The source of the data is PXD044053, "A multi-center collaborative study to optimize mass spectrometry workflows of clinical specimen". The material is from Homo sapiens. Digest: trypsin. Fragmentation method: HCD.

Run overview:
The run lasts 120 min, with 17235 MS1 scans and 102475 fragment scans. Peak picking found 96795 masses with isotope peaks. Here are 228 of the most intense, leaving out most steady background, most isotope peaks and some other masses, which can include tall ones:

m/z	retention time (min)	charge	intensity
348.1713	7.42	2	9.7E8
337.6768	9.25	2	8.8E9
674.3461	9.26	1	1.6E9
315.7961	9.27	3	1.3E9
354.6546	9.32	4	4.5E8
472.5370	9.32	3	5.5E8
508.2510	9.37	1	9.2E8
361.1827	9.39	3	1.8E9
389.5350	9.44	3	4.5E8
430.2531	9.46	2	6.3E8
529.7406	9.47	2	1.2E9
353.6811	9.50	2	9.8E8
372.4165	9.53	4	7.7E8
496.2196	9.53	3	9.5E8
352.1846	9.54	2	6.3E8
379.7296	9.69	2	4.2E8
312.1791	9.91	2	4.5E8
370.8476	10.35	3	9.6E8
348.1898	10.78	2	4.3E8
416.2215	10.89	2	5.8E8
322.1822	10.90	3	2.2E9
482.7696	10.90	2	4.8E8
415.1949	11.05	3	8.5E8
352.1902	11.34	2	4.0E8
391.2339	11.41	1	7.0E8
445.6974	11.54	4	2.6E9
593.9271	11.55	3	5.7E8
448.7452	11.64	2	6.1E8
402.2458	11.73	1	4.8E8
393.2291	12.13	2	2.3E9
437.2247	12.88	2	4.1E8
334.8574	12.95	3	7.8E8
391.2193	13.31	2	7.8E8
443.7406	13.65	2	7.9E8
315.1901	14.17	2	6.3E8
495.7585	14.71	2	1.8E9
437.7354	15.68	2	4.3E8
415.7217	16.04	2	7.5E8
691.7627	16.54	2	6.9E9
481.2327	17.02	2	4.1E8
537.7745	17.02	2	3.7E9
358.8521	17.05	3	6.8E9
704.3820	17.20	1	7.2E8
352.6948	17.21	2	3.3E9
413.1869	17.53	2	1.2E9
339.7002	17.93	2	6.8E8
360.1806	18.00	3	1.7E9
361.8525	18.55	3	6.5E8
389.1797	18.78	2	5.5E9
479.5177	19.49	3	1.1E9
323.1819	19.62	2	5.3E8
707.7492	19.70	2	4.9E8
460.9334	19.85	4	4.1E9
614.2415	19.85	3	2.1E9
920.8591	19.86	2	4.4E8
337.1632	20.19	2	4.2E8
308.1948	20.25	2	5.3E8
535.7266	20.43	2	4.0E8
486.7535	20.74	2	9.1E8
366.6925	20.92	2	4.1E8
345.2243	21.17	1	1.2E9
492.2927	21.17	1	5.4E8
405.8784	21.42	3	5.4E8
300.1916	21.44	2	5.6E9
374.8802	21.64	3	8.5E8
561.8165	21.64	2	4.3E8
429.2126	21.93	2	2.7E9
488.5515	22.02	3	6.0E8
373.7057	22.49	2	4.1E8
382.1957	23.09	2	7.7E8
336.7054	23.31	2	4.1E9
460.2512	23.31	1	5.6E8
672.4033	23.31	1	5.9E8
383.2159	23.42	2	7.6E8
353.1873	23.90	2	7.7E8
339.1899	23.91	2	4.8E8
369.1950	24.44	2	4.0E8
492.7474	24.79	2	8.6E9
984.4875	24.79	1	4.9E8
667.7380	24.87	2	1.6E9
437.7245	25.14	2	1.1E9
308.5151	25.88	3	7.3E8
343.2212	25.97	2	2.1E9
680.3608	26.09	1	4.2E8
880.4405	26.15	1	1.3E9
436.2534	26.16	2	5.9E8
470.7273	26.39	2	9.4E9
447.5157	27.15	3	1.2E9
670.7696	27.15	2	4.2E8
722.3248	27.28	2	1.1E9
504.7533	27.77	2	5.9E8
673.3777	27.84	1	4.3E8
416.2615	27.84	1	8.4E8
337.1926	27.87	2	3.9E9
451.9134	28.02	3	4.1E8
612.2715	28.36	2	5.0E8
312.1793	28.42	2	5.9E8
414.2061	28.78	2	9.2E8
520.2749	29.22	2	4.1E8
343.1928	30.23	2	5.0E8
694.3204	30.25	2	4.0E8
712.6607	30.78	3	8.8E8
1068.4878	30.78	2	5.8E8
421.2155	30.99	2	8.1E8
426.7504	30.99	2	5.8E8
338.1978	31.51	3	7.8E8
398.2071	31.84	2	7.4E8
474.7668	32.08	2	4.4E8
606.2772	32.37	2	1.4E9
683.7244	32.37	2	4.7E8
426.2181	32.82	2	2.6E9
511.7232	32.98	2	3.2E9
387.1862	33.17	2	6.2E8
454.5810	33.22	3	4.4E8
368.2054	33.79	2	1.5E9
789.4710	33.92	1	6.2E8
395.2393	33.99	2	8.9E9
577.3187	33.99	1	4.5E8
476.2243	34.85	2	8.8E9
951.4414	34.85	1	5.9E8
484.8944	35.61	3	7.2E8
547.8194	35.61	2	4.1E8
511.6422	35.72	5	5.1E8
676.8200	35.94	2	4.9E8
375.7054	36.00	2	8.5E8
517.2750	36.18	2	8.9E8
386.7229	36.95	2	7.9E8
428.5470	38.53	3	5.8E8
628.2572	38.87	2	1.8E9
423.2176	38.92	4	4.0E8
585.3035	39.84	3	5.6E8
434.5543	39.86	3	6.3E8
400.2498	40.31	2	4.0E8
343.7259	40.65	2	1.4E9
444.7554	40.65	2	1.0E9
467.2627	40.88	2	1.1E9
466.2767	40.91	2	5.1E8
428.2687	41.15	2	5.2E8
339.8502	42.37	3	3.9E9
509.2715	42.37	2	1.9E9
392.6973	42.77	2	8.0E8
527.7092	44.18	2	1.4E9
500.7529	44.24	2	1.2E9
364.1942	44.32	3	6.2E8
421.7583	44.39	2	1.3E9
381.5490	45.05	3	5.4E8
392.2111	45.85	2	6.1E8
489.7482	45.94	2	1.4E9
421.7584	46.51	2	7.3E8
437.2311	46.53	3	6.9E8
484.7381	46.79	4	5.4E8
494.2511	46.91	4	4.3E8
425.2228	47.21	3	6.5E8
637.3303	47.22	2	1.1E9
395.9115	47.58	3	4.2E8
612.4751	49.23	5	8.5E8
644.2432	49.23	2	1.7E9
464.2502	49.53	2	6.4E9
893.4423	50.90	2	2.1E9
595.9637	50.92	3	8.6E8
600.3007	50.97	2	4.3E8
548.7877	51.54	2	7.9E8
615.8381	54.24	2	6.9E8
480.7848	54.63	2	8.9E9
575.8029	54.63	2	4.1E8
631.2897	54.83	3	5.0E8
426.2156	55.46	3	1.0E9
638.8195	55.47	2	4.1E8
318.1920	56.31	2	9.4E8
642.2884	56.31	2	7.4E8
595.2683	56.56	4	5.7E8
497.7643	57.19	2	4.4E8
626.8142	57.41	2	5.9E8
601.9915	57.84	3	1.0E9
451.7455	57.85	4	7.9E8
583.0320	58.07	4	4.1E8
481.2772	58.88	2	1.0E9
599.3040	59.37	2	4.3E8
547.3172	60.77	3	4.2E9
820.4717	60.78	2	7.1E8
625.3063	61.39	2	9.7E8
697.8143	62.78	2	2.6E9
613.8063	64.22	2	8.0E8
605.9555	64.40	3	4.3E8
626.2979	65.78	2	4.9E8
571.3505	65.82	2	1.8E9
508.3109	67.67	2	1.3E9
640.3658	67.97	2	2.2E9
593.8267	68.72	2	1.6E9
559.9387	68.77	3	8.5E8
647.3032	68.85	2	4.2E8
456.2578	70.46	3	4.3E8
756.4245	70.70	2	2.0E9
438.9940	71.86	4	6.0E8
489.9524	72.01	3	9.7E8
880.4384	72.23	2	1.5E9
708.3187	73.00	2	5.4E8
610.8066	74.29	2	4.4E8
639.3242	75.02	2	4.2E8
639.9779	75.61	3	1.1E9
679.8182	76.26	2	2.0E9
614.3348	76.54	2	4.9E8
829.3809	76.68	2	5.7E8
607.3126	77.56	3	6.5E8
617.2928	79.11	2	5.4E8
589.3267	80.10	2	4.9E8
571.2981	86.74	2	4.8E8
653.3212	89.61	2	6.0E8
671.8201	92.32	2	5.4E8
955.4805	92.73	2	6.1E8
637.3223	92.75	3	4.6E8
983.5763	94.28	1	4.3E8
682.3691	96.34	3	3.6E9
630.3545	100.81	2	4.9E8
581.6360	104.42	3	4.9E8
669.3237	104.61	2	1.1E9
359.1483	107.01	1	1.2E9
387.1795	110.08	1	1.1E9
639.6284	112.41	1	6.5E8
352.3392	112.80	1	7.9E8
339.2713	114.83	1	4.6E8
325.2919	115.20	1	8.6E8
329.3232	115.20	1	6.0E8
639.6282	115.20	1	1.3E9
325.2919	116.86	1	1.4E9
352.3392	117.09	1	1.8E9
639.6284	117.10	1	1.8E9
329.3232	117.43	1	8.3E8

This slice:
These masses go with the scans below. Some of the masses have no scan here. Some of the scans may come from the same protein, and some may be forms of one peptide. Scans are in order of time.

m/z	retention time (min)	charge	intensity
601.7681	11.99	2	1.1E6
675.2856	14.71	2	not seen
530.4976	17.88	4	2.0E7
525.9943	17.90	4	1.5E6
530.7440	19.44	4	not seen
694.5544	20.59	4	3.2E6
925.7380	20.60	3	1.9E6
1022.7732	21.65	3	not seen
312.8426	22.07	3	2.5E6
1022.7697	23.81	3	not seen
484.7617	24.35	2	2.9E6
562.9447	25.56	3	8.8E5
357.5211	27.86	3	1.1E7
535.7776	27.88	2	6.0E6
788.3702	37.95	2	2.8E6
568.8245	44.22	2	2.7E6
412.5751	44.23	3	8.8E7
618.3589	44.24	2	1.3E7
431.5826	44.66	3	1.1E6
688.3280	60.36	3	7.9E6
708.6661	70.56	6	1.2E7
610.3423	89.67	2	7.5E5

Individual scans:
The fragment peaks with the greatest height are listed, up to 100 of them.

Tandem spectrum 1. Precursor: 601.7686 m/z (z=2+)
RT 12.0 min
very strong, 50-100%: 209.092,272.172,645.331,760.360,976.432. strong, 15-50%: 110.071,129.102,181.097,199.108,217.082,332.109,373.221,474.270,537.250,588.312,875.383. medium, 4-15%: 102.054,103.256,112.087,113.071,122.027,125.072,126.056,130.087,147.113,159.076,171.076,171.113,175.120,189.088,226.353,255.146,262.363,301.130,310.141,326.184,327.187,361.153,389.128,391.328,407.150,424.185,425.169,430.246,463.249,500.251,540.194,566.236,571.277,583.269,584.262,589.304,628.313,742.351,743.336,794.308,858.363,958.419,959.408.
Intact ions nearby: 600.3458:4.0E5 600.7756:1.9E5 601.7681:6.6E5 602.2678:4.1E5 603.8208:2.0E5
Rank 1: EPTDDGNTTPR [0.99]
Protein: SPARC-like protein 1 (SPARCL1, Q14515)
Peak labels:
102.05  a1
112.09  imm(R-NH3)
175.12  y1
189.09  int TD-CO
199.11  a2
209.09  b2-H2O
217.08  int TD
255.15  y2-NH3
272.17  y2
310.14  b3-H2O
332.11  int TDD
373.22  y3
425.17  b4-H2O
474.27  y4
537.25  y10++
540.19  b5-H2O
571.28  y5-NH3
588.31  y5
628.31  y6-NH3
645.33  y6
742.35  y7-H2O
743.34  y7-NH3
760.36  y7
858.36  y8-NH3
875.38  y8
958.42  y9-H2O
959.41  y9-NH3
976.43  y9

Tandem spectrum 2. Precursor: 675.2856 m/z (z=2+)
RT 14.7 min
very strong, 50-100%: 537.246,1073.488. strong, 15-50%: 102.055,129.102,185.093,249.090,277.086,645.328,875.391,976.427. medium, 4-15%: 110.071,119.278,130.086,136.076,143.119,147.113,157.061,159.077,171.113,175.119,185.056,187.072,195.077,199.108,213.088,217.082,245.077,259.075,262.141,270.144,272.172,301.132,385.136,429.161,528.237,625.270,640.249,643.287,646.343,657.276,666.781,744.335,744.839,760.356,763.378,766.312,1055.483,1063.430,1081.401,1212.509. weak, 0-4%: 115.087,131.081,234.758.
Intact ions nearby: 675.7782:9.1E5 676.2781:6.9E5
Compared with scan 1, this peptide measures about 147.03 Da heavier. Shared peaks include that scan's y1, y2, y6, y7, y8, y9 and y10++.
Rank 1: M(ox)EPTDDGNTTPR [0.99]
Protein: SPARC-like protein 1 (SPARCL1, Q14515)
Peak labels:
102.06  imm(E)
171.11  int PT-CO
175.12  y1
199.11  int PT
213.09  b2-CH4SO
217.08  int TD
249.09  a2
259.08  b2-H2O
272.17  y2
277.09  b2
429.16  int PTDD
528.24  y10-H2O++
537.25  y10++
643.29  p-CH4SO++
645.33  y6
666.78  p-NH3++
760.36  y7
875.39  y8
976.43  y9
1055.48  y10-H2O
1073.49  y10

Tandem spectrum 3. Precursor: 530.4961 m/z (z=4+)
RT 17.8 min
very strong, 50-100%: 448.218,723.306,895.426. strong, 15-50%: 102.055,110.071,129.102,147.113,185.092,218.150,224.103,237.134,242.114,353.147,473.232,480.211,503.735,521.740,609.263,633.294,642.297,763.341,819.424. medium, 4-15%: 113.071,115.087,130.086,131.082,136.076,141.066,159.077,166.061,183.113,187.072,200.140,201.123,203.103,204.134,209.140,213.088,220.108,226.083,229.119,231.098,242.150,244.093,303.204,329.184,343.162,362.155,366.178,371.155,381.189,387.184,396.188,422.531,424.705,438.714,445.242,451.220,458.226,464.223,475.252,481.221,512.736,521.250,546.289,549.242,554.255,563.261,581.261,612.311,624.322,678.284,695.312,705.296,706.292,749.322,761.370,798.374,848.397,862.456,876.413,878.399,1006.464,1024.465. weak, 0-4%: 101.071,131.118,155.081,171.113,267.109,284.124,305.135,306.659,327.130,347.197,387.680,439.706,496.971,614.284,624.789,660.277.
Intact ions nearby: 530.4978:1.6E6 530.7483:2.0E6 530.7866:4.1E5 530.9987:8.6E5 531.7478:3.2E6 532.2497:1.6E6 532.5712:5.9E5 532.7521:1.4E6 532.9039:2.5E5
Rank 1: VHENENIGTTEPGEHQEAK [0.99]
Protein: SPARC-like protein 1 (SPARCL1, Q14515)
Peak labels:
101.07  imm(Q)
102.06  imm(E)
110.07  imm(H)
129.10  y1-H2O
130.09  y1-NH3
131.08  int GT-CO
141.07  int GT-H2O
147.11  y1
155.08  int PG
159.08  int GT
171.11  int IG
185.09  int TT-H2O
187.07  int GE
200.14  y2-H2O
201.12  y2-NH3
203.10  int TT
209.14  a2
213.09  int TE-H2O
218.15  y2
226.08  int EN-H2O
231.10  int TE
237.13  b2
244.09  int EN
267.11  int HE
284.12  int EPG
305.14  b5++
306.66  y5++
329.18  y3-H2O
347.20  y3
353.15  b6-H2O++
362.16  b6++
366.18  b3
439.71  y8-NH3++
448.22  y8++
458.23  y4-NH3
475.25  y4
503.74  y9-H2O++
512.74  y9++
549.24  int PGEHQ
554.26  y10-H2O++
563.26  y10++
609.26  b5
612.31  y5
633.29  y12-H2O++
642.30  y12++
678.28  int PGEHQE
695.31  a6
705.30  b6-H2O
723.31  b6
798.37  y7
878.40  y8-NH3
895.43  y8
1006.46  y9-H2O
1024.47  y9

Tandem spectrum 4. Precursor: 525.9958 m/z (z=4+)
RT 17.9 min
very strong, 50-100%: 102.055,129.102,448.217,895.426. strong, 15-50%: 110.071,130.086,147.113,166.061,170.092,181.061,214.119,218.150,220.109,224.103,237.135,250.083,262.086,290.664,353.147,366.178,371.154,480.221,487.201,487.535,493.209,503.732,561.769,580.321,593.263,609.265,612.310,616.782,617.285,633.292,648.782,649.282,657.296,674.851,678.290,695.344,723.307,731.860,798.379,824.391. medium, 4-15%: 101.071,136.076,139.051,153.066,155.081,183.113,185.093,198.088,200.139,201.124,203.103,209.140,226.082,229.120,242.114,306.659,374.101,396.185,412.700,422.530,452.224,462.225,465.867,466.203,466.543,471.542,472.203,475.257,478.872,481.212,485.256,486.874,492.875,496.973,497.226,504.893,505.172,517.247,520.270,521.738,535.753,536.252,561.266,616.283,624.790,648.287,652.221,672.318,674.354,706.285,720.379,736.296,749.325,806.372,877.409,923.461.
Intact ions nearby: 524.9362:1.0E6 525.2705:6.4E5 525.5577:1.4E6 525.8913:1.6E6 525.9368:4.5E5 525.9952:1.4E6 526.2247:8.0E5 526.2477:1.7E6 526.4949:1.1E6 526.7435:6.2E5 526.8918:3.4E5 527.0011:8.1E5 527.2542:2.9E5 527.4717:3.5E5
Against scan 3, this peptide measures about 18.00 Da lighter. Shared peaks include that scan's y1, y2, y4, y5, y5++, y7, y8 and y8++. Shifted by that mass, divided by the ion's charge: that scan's y9++ to 503.73, y12++ to 633.29.
Rank 1: VHENENIGTTE(-h2o)PGEHQEAK [0.60] / VHENENIGT(-h2o)TEPGEHQEAK [0.15] / VHENENIGTT(-h2o)EPGEHQEAK [0.15]
The site of the modification is ambiguous.
Protein: SPARC-like protein 1 (SPARCL1, Q14515)
Peak labels, assuming the first:
101.07  imm(Q)
102.06  imm(E)
110.07  imm(H)
129.10  y1-H2O
130.09  y1-NH3
147.11  y1
200.14  y2-H2O
201.12  y2-NH3
209.14  a2
218.15  y2
237.14  b2
306.66  y5++
366.18  b3
371.15  int GTTE(-h2o)
422.53  y12+++
448.22  y8++
452.22  a4
466.20  int HQEA
475.26  y4
480.22  b4
503.73  y9++
521.74  p-NH3++++
609.27  b5
612.31  y5
633.29  y12++
706.29  b6-NH3
723.31  b6
798.38  y7
877.41  y8-H2O
895.43  y8

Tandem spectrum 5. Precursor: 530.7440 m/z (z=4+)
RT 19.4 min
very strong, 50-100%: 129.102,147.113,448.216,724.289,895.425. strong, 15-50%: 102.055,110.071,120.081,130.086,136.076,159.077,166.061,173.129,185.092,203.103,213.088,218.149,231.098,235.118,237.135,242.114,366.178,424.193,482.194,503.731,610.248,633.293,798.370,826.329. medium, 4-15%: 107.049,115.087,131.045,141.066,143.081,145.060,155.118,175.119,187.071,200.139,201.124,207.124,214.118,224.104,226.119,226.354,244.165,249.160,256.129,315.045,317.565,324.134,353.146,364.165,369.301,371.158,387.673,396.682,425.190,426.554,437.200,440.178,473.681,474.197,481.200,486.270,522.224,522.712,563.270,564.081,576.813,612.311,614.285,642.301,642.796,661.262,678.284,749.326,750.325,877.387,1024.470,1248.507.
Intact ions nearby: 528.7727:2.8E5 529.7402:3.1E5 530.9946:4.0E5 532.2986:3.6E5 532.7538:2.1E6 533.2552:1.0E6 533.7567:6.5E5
Against scan 3, the neutral mass is about 0.99 Da heavier. Recurring here: that scan's y2, y5, y7, y8, y8++, y9, y10++ and y12++. Moved by the same mass: scan 3's b5 to 610.25, b6 to 724.29.
Rank 1: VHEN(deam)ENIGTTEPGEHQEAK [0.95]
Protein: SPARC-like protein 1 (SPARCL1, Q14515)
Peak labels:
102.06  imm(E)
110.07  imm(H)
129.10  y1-H2O
130.09  y1-NH3
141.07  int GT-H2O
147.11  y1
159.08  int GT
185.09  int TT-H2O
187.07  int GE
200.14  y2-H2O
201.12  y2-NH3
203.10  int TT
213.09  int TE-H2O
218.15  y2
231.10  int TE
237.14  b2
366.18  b3
448.22  y8++
481.20  b4
503.73  y9-H2O++
563.27  y10++
610.25  b5
612.31  y5
633.29  y12-H2O++
642.30  y12++
678.28  int PGEHQE
724.29  b6
798.37  y7
895.43  y8
1024.47  y9

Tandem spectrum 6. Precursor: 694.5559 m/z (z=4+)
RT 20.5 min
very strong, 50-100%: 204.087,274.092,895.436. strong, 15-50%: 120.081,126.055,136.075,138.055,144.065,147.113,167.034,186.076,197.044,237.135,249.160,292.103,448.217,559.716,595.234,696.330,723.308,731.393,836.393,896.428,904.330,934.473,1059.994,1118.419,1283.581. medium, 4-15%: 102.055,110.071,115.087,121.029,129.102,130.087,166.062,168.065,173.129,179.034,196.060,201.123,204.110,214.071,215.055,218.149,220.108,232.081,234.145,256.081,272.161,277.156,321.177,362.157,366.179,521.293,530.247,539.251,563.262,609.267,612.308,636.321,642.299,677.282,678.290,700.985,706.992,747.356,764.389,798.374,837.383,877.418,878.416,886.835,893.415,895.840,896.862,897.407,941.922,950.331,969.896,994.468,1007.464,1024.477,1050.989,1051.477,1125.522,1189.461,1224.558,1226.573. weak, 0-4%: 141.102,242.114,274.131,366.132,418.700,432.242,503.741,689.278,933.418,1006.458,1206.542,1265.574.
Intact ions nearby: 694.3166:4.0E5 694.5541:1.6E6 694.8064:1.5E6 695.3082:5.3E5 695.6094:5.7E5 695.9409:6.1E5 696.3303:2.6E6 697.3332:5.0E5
Rank 1: VHENENIGTTEPGEHQEAK with O-linked sugar of composition HexNAc1Hex1NeuAc1 (+656.228 Da) (unlocalised) [0.90]
Protein: SPARC-like protein 1 (SPARCL1, Q14515)
Peak labels:
102.06  imm(E)
110.07  imm(H)
129.10  y1-H2O
130.09  y1-NH3
138.06  HexNAc fragment oxonium
144.07  HexNAc fragment oxonium
147.11  y1
168.07  HexNAc-2H2O oxonium
186.08  HexNAc-H2O oxonium
201.12  y2-NH3
204.09  HexNAc oxonium
218.15  y2
237.14  b2
272.16  int IGT
274.09  NeuAc-H2O oxonium
292.10  NeuAc oxonium
362.16  b6++
366.18  b3
418.70  b7++
448.22  y8++
503.74  y9-H2O++
539.25  b10-H2O++
563.26  y10++
609.27  b5
612.31  y5
642.30  y12++
678.29  int PGEHQE
706.99  Y0+++
723.31  b6
747.36  y14-NH3++
798.37  y7
836.39  b7
877.42  y16++
878.42  y8-NH3
893.42  b8
895.44  y8
933.42  y17-NH3++
941.92  y17++
994.47  b9
1006.46  y9-H2O
1007.46  y9-H2O iso1
1024.48  y9
1059.99  Y0++
1125.52  y10
1206.54  b11-H2O
1224.56  b11
1226.57  y11
1265.57  y12-H2O
1283.58  y12

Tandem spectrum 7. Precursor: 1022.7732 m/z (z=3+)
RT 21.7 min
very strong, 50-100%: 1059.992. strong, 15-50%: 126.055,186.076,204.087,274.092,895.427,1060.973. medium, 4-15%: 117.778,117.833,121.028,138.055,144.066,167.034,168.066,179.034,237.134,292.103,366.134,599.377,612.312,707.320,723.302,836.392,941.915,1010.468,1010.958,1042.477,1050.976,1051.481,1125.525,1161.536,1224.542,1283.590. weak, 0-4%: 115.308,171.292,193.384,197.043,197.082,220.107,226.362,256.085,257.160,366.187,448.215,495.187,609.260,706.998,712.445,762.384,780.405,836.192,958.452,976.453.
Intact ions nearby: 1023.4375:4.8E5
Rank 1: VHENENIGTTEPGEHQEAK, carrying O-linked sugar of composition HexNAc1Hex1NeuAc2 (+947.323 Da) at an undetermined site [0.90]
Protein: SPARC-like protein 1 (SPARCL1, Q14515)
Peak labels:
138.06  HexNAc fragment oxonium
144.07  HexNAc fragment oxonium
168.07  HexNAc-2H2O oxonium
186.08  HexNAc-H2O oxonium
204.09  HexNAc oxonium
237.13  b2
274.09  NeuAc-H2O oxonium
292.10  NeuAc oxonium
366.13  HexHexNAc oxonium
448.22  y8++
609.26  b5
612.31  y5
707.00  Y0+++
723.30  b6
836.39  b7
895.43  y8
941.92  y17++
976.45  b9-H2O
1010.47  y18++
1059.99  Y0++
1125.53  y10
1161.54  Y1++
1224.54  b11
1283.59  y12

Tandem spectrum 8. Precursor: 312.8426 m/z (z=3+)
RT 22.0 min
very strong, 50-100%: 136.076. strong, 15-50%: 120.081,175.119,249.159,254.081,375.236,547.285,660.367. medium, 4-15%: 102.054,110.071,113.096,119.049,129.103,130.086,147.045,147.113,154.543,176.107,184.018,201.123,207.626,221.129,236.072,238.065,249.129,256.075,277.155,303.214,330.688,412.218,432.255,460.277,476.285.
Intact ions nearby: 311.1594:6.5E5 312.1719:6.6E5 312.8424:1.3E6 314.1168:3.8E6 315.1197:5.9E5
Rank 1: IYLDEKR [0.99]
Protein: SPARC-like protein 1 (SPARCL1, Q14515)
Peak labels:
102.05  imm(E)
136.08  imm(Y)
175.12  y1
207.63  y3-H2O++
249.16  a2
277.16  b2
303.21  y2
330.69  y5++
412.22  y6++
432.26  y3
547.29  y4
660.37  y5

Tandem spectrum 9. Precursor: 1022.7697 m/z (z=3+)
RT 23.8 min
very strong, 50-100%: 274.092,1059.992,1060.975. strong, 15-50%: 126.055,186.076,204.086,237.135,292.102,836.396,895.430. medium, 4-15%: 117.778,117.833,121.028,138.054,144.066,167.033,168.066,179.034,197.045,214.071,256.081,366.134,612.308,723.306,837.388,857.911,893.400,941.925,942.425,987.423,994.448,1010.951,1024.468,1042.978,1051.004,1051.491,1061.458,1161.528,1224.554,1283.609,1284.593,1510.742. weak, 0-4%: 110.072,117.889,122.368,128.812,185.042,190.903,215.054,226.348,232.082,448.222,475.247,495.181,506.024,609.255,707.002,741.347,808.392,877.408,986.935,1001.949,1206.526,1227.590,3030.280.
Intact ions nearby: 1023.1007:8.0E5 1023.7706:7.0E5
Rank 1: VHENENIGTTEPGEHQEAK and O-linked sugar of composition HexNAc1Hex1NeuAc2 (+947.323 Da), position not fixed by the fragments [0.90]
Protein: SPARC-like protein 1 (SPARCL1, Q14515)
Peak labels:
110.07  imm(H)
138.05  HexNAc fragment oxonium
144.07  HexNAc fragment oxonium
168.07  HexNAc-2H2O oxonium
186.08  HexNAc-H2O oxonium
204.09  HexNAc oxonium
237.14  b2
274.09  NeuAc-H2O oxonium
292.10  NeuAc oxonium
366.13  HexHexNAc oxonium
448.22  y8++
475.25  y4
609.26  b5
612.31  y5
707.00  Y0+++
723.31  b6
741.35  y6
808.39  a7
836.40  b7
877.41  y16++
893.40  b8
895.43  y8
941.93  y17++
942.43  b17-H2O++
986.94  b18++
994.45  b9
1001.95  y18-NH3++
1024.47  y9
1059.99  Y0++
1161.53  Y1++
1206.53  b11-H2O
1224.55  b11
1283.61  y12
1510.74  y14

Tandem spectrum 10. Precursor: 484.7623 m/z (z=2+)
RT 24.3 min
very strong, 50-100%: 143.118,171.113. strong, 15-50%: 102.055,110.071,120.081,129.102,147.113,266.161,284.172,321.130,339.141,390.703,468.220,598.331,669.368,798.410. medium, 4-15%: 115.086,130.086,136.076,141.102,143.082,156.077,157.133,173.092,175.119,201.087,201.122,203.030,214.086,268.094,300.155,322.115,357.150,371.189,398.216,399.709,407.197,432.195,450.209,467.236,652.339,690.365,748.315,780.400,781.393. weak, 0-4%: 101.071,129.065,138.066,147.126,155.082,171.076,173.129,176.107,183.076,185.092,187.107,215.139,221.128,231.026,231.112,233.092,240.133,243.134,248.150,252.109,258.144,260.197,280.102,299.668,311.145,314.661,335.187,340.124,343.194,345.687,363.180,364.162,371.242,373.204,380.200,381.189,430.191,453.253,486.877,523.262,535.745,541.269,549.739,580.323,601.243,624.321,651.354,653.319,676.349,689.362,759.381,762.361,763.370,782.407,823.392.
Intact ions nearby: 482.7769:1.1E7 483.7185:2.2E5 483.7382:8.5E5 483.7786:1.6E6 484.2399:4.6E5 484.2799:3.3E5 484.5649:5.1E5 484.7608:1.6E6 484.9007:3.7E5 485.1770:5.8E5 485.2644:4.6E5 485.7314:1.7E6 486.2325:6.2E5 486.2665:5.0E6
Rank 1: GLEAISNHK [0.99]
Protein: SPARC-like protein 1 (SPARCL1, Q14515)
Peak labels:
102.06  imm(E)
110.07  imm(H)
129.10  y1-H2O
130.09  y1-NH3
143.12  a2
147.11  y1
171.11  b2
173.09  int EA-CO
173.13  int IS-CO
183.08  int EA-H2O
201.09  int EA
201.12  int IS
215.14  int LE-CO
243.13  int LE
252.11  int NH
266.16  y2-H2O
284.17  y2
299.67  y5++
300.16  b3
321.13  int SNH-H2O
335.19  y6++
339.14  int SNH
371.19  b4
381.19  y3-NH3
390.70  y7-H2O++
398.22  y3
399.71  y7++
467.24  y4-H2O
468.22  y4-NH3
580.32  y5-H2O
598.33  y5
651.35  y6-H2O
652.34  y6-NH3
669.37  y6
780.40  y7-H2O
798.41  y7

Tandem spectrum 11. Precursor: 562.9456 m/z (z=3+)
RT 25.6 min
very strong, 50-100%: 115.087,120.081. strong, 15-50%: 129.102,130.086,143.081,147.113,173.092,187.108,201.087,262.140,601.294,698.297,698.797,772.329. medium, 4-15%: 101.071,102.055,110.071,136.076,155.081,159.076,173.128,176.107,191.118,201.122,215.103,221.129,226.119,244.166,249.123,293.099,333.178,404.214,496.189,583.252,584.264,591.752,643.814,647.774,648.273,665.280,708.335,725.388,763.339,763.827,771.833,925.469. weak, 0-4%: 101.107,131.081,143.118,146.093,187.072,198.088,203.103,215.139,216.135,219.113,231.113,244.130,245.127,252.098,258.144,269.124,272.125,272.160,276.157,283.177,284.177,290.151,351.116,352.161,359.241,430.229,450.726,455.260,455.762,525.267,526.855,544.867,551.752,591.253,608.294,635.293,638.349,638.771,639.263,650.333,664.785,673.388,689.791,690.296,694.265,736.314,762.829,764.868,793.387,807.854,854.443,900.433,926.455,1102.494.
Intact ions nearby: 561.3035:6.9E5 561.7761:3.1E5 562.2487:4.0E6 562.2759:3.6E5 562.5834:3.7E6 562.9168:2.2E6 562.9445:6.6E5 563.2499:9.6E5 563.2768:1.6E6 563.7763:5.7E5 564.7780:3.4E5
Rank 1: TGLEAISN(deam)HKETEEK [0.90]
Protein: SPARC-like protein 1 (SPARCL1, Q14515)
Peak labels:
101.11  imm(K)
102.06  imm(E)
110.07  imm(H)
129.10  y1-H2O
130.09  y1-NH3
131.08  a2
147.11  y1
159.08  b2
203.10  y3++
244.17  a3
258.14  y2-H2O
272.16  b3
276.16  y2
450.73  y7++
551.75  y9++
608.29  y10++
635.29  y5
643.81  y11++
708.34  y12++
764.87  y13++
793.39  y14++
900.43  y7
1102.49  y9

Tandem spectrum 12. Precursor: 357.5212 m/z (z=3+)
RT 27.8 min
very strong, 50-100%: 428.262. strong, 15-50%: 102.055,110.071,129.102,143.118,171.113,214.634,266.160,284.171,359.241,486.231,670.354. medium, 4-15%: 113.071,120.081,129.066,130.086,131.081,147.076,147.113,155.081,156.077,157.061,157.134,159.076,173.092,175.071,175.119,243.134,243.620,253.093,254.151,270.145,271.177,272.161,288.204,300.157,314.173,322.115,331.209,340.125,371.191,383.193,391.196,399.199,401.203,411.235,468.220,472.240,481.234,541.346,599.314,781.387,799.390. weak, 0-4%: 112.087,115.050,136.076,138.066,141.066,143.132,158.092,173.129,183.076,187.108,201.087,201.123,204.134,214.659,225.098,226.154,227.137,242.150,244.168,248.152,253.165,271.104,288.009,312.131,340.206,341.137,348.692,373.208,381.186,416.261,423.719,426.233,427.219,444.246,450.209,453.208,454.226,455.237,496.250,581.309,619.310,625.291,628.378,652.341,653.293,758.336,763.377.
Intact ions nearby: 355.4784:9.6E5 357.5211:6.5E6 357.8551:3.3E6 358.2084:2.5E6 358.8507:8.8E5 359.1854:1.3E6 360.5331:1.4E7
Relative to scan 11, this peptide measures about 616.27 Da lighter. The peaks in common include that scan's b2, b3 and y1. Moved by the same mass, divided by the ion's charge: that scan's y9 to 486.23 (y4 here), y9++ to 243.62 (y4++ here).
Rank 1: TGLEAISN(deam)HK [0.99]
Protein: SPARC-like protein 1 (SPARCL1, Q14515)
Peak labels:
102.06  imm(E)
110.07  imm(H)
129.10  y1-H2O
130.09  y1-NH3
131.08  a2
141.07  b2-H2O
147.11  y1
159.08  b2
243.62  y4++
244.17  a3
254.15  b3-H2O
266.16  y2-H2O
272.16  b3
284.17  y2
300.16  int GLE
314.17  int LEA
322.12  int SN(deam)H-H2O
340.13  int SN(deam)H
371.19  int GLEA
373.21  a4
381.19  y3-H2O
383.19  b4-H2O
391.20  y7-H2O++
399.20  y3
401.20  b4
444.25  a5
453.21  int ISN(deam)H
454.23  b5-H2O
468.22  y4-H2O
472.24  b5
486.23  y4
581.31  y5-H2O
599.31  y5
652.34  y6-H2O
670.35  y6
781.39  y7-H2O
799.39  y7

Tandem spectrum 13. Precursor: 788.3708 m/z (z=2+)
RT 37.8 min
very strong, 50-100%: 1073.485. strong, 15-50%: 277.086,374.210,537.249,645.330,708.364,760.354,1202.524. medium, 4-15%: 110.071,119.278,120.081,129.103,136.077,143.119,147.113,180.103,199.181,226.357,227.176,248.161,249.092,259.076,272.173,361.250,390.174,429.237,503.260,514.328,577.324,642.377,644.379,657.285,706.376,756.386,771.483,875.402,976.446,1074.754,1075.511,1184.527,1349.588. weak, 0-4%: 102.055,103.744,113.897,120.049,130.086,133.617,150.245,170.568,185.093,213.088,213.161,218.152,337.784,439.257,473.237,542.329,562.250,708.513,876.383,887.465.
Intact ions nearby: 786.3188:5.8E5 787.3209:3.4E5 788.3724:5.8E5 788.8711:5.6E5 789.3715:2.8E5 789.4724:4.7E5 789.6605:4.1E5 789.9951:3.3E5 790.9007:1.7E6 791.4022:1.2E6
Compared with scan 2, this peptide measures about 226.17 Da heavier. The peaks in common include that scan's y2, y6, y7, y8, y9, y10 and y10++. Moved by the same mass: that scan's b2 to 503.26 (b4 here).
Rank 1: LLM(ox)EPTDDGNTTPR [0.99]
Protein: SPARC-like protein 1 (SPARCL1, Q14515)
Peak labels:
102.06  imm(E)
199.18  a2
227.18  b2
249.09  int M(ox)E-CO
259.08  int M(ox)E-H2O
272.17  y2
277.09  int M(ox)E
374.21  b3
439.26  b4-CH4SO
503.26  b4
537.25  y10++
645.33  y6
760.35  y7
875.40  y8
976.45  y9
1073.49  y10
1184.53  y11-H2O
1202.52  y11
1349.59  y12

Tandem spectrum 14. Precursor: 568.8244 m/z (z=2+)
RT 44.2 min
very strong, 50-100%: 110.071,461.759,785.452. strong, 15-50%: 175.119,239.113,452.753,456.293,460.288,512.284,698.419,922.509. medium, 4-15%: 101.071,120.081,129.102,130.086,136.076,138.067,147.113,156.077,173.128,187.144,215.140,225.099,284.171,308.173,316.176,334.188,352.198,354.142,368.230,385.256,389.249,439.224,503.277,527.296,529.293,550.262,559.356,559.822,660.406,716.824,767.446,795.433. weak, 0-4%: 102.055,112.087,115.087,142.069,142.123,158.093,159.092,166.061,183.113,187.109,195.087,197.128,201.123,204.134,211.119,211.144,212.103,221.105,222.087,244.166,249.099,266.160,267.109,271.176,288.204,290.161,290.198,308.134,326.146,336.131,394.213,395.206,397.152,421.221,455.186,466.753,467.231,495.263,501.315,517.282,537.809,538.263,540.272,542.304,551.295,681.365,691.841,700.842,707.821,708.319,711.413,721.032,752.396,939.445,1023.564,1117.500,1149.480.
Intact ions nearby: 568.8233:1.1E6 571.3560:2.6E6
Rank 1: LTHSELAPLR [0.99]
Protein: SPARC-like protein 1 (SPARCL1, Q14515)
Peak labels:
102.06  imm(E)
110.07  imm(H)
112.09  imm(R-NH3)
158.09  y1-NH3
175.12  y1
187.14  a2
197.13  b2-H2O
211.12  int TH-CO
211.14  int PL
215.14  b2
221.11  int TH-H2O
225.10  int HS
239.11  int TH
271.18  y2-NH3
288.20  y2
308.13  int THS-H2O
326.15  int THS
334.19  b3-H2O
336.13  int HSE-H2O
352.20  b3
354.14  int HSE
368.23  y3-NH3
385.26  y3
421.22  b4-H2O
439.22  b4
452.75  y8-H2O++
455.19  int THSE
456.29  y4
461.76  y8++
503.28  y9-H2O++
512.28  y9++
550.26  b5-H2O
559.82  p-H2O++
681.37  b6
698.42  y6
752.40  b7
767.45  y7-H2O
785.45  y7
922.51  y8
1023.56  y9

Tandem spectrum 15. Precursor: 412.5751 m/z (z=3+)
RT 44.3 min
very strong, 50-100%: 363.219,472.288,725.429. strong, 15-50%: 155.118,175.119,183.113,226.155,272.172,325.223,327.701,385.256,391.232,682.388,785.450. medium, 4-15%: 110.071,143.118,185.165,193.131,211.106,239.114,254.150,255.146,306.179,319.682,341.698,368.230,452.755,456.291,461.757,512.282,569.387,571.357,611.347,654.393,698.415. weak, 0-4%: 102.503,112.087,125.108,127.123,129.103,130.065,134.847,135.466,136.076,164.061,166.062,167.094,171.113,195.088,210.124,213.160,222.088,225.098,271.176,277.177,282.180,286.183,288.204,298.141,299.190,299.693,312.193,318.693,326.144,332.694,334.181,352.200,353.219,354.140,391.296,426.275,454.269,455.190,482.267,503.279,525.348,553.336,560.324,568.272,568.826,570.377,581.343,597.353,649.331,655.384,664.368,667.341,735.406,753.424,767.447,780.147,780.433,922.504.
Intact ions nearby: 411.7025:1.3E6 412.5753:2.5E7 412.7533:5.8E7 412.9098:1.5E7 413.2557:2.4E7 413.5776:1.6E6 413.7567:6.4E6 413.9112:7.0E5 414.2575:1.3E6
Compared with scan 14, the neutral mass is about 99.07 Da heavier. The two peak together, so the shorter may have broken off the longer in the ion source. Shared peaks include that scan's y2, y3, y4, y6, y7, y8, y8++ and y9++. Moved by the same mass: that scan's b6 to 780.43 (b7 here).
Rank 1: VLTHSELAPLR [0.99]
Protein: SPARC-like protein 1 (SPARCL1, Q14515)
Peak labels:
110.07  imm(H)
112.09  imm(R-NH3)
175.12  y1
185.17  a2
193.13  y3++
213.16  b2
271.18  y2-NH3
282.18  int LAP
288.20  y2
326.14  int THS
334.18  b6++
352.20  int LTH
354.14  int HSE
368.23  y3-NH3
385.26  y3
452.76  y8-H2O++
455.19  int THSE
456.29  y4
461.76  y8++
503.28  y9-H2O++
512.28  y9++
568.83  y10++
649.33  b6-H2O
667.34  b6
698.42  y6
767.45  y7-H2O
780.43  b7
785.45  y7
922.50  y8

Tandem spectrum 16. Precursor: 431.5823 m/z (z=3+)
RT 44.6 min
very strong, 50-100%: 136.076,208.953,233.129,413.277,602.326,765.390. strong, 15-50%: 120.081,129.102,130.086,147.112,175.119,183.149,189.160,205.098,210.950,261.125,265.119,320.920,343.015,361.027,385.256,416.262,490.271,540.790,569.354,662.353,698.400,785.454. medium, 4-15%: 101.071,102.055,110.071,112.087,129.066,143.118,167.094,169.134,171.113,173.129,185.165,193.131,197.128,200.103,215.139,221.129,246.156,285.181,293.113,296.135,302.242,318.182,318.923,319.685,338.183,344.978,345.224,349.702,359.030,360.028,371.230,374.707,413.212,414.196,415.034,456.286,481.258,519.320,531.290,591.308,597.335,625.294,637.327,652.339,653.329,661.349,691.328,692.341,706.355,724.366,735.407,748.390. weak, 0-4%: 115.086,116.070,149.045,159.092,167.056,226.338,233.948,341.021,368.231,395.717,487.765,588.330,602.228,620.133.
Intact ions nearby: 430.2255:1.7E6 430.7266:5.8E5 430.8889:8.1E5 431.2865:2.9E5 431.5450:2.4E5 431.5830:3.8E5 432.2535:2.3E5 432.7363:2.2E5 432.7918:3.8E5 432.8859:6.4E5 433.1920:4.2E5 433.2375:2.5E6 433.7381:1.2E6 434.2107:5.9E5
Rank 1: VLTH(cam)SELAPLR [0.40]
Protein: SPARC-like protein 1 (SPARCL1, Q14515), if the peptide is right
Peak labels:
102.06  imm(E)
110.07  imm(H)
112.09  imm(R-NH3)
175.12  y1
185.17  a2
193.13  y3++
368.23  y3-NH3
385.26  y3
456.29  y4
481.26  y8-H2O++
490.27  y8++
540.79  y9++
588.33  y10-H2O++
597.34  y10++
706.36  b6-H2O
724.37  b6
785.45  y7

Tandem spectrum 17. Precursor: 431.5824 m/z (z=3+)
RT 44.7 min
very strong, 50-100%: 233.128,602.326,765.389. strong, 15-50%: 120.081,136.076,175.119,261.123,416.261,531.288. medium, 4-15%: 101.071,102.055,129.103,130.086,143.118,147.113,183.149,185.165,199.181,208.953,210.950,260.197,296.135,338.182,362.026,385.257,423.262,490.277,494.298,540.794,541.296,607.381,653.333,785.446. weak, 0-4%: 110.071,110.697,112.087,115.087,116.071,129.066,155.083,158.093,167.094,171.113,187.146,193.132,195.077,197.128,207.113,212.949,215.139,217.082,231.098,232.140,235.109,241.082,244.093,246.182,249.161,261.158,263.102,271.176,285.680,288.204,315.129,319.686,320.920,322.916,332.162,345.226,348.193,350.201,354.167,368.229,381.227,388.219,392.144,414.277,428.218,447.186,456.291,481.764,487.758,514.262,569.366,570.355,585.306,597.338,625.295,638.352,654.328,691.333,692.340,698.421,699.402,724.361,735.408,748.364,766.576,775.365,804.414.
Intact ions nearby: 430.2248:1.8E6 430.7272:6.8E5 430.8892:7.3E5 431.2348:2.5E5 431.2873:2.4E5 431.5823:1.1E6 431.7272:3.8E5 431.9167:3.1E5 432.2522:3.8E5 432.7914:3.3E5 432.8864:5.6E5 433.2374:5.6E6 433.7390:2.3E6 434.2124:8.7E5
Rank 1: VLTH(cam)SELAPLR [0.40]
Protein: SPARC-like protein 1 (SPARCL1, Q14515), if the peptide is right
Peak labels:
102.06  imm(E)
110.07  imm(H)
112.09  imm(R-NH3)
158.09  y1-NH3
175.12  y1
185.17  a2
193.13  y3++
271.18  y2-NH3
288.20  y2
368.23  y3-NH3
385.26  y3
456.29  y4
481.76  y8-NH3++
490.28  y8++
540.79  y9++
597.34  y10++
698.42  y6
724.36  b6
785.45  y7

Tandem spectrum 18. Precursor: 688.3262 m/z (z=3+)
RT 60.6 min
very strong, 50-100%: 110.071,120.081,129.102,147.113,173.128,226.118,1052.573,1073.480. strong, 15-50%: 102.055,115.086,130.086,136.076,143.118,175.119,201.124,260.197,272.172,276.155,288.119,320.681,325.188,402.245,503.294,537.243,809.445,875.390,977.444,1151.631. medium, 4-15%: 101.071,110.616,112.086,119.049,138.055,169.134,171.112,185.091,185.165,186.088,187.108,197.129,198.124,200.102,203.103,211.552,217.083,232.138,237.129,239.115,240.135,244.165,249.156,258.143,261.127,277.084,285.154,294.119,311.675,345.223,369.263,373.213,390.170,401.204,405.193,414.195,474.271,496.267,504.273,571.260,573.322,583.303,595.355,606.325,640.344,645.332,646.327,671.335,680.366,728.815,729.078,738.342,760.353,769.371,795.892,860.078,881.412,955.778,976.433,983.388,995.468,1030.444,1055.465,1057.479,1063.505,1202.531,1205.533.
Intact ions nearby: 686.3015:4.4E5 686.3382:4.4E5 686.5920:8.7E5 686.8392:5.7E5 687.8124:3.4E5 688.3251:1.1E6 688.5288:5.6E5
Compared with scan 13, this peptide measures about 487.23 Da heavier. Shared peaks include that scan's y2, y6, y7, y8, y9, y10, y10++ and y11.
Rank 1: TVSEALLM(ox)EPTDDGNTTPR [0.99]
Protein: SPARC-like protein 1 (SPARCL1, Q14515)
Peak labels:
102.06  imm(E)
112.09  imm(R-NH3)
173.13  a2
175.12  y1
201.12  b2
272.17  y2
288.12  int SEA
373.21  y3
390.17  int LM(ox)E
401.20  int SEAL
474.27  y4
537.24  y10++
583.30  b6-H2O
645.33  y6
760.35  y7
875.39  y8
976.43  y9
1055.47  y10-H2O
1073.48  y10
1202.53  y11

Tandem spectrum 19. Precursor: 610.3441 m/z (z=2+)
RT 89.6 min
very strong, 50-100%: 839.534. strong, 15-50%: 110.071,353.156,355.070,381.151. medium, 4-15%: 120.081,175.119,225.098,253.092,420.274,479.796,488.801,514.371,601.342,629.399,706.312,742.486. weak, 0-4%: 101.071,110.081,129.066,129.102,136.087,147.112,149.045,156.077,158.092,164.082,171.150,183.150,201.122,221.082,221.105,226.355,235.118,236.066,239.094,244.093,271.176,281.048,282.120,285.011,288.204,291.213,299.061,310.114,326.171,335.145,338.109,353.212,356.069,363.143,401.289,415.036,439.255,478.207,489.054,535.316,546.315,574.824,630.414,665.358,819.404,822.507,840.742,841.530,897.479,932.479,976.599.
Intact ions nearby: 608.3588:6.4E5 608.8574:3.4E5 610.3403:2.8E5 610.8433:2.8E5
Rank 1: AGDHPIDLLLR [0.99]
Protein: SPARC-like protein 1 (SPARCL1, Q14515)
Peak labels:
101.07  a2
110.07  imm(H)
129.07  b2
158.09  y1-NH3
175.12  y1
225.10  int DH-CO
235.12  int HP
244.09  b3
253.09  int DH
271.18  y2-NH3
288.20  y2
310.11  int GDH
326.17  int PID
353.16  a4
363.14  b4-H2O
381.15  b4
401.29  y3
420.27  y7++
439.26  int PIDL
478.21  b5
479.80  y8-H2O++
488.80  y8++
514.37  y4
546.32  y9++
574.82  y10++
601.34  p-H2O++
629.40  y5
706.31  b7
742.49  y6
819.40  b8
822.51  y7-NH3
839.53  y7
932.48  b9
976.60  y8

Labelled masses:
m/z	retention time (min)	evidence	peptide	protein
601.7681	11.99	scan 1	EPTDDGNTTPR	SPARCL1
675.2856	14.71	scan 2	M(ox)EPTDDGNTTPR	SPARCL1
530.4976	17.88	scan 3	VHENENIGTTEPGEHQEAK	SPARCL1
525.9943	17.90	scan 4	VHENENIGTTE(-h2o)PGEHQEAK (site uncertain)	SPARCL1
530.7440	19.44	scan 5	VHEN(deam)ENIGTTEPGEHQEAK	SPARCL1
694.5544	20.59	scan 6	VHENENIGTTEPGEHQEAK plus O-linked sugar of composition HexNAc1Hex1NeuAc1 (+656.228 Da), site not determined	SPARCL1
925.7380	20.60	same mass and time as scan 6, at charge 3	VHENENIGTTEPGEHQEAK with O-linked sugar of composition HexNAc1Hex1NeuAc1 (+656.228 Da); the site is not settled	SPARCL1
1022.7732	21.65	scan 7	VHENENIGTTEPGEHQEAK with O-linked sugar of composition HexNAc1Hex1NeuAc2 (+947.323 Da); the site is not settled	SPARCL1
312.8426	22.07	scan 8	IYLDEKR	SPARCL1
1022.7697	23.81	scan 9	VHENENIGTTEPGEHQEAK, carrying O-linked sugar of composition HexNAc1Hex1NeuAc2 (+947.323 Da) at an undetermined site	SPARCL1
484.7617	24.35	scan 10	GLEAISNHK	SPARCL1
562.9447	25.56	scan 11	TGLEAISN(deam)HKETEEK	SPARCL1
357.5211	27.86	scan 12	TGLEAISN(deam)HK	SPARCL1
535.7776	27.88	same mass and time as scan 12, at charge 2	TGLEAISN(deam)HK	SPARCL1
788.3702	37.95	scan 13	LLM(ox)EPTDDGNTTPR	SPARCL1
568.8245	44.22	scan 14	LTHSELAPLR	SPARCL1
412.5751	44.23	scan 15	VLTHSELAPLR	SPARCL1
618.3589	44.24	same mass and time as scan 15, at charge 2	VLTHSELAPLR	SPARCL1
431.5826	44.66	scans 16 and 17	VLTH(cam)SELAPLR (only a guess)	SPARCL1, if the peptide is right
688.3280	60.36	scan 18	TVSEALLM(ox)EPTDDGNTTPR	SPARCL1
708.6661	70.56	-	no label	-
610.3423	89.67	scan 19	AGDHPIDLLLR	SPARCL1

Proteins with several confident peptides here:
- Scans 1, 2, 3, 4, 5, 6, 7, 8, 9, 10, 11, 12, 13, 14, 15, 18 and 19: 12 peptides of SPARC-like protein 1 (SPARCL1, Q14515). These scans cover residues 300-333, 390-408, 560-566, 569-579 and 607-617 of its 664 residues. Scans 16 and 17 may belong here too.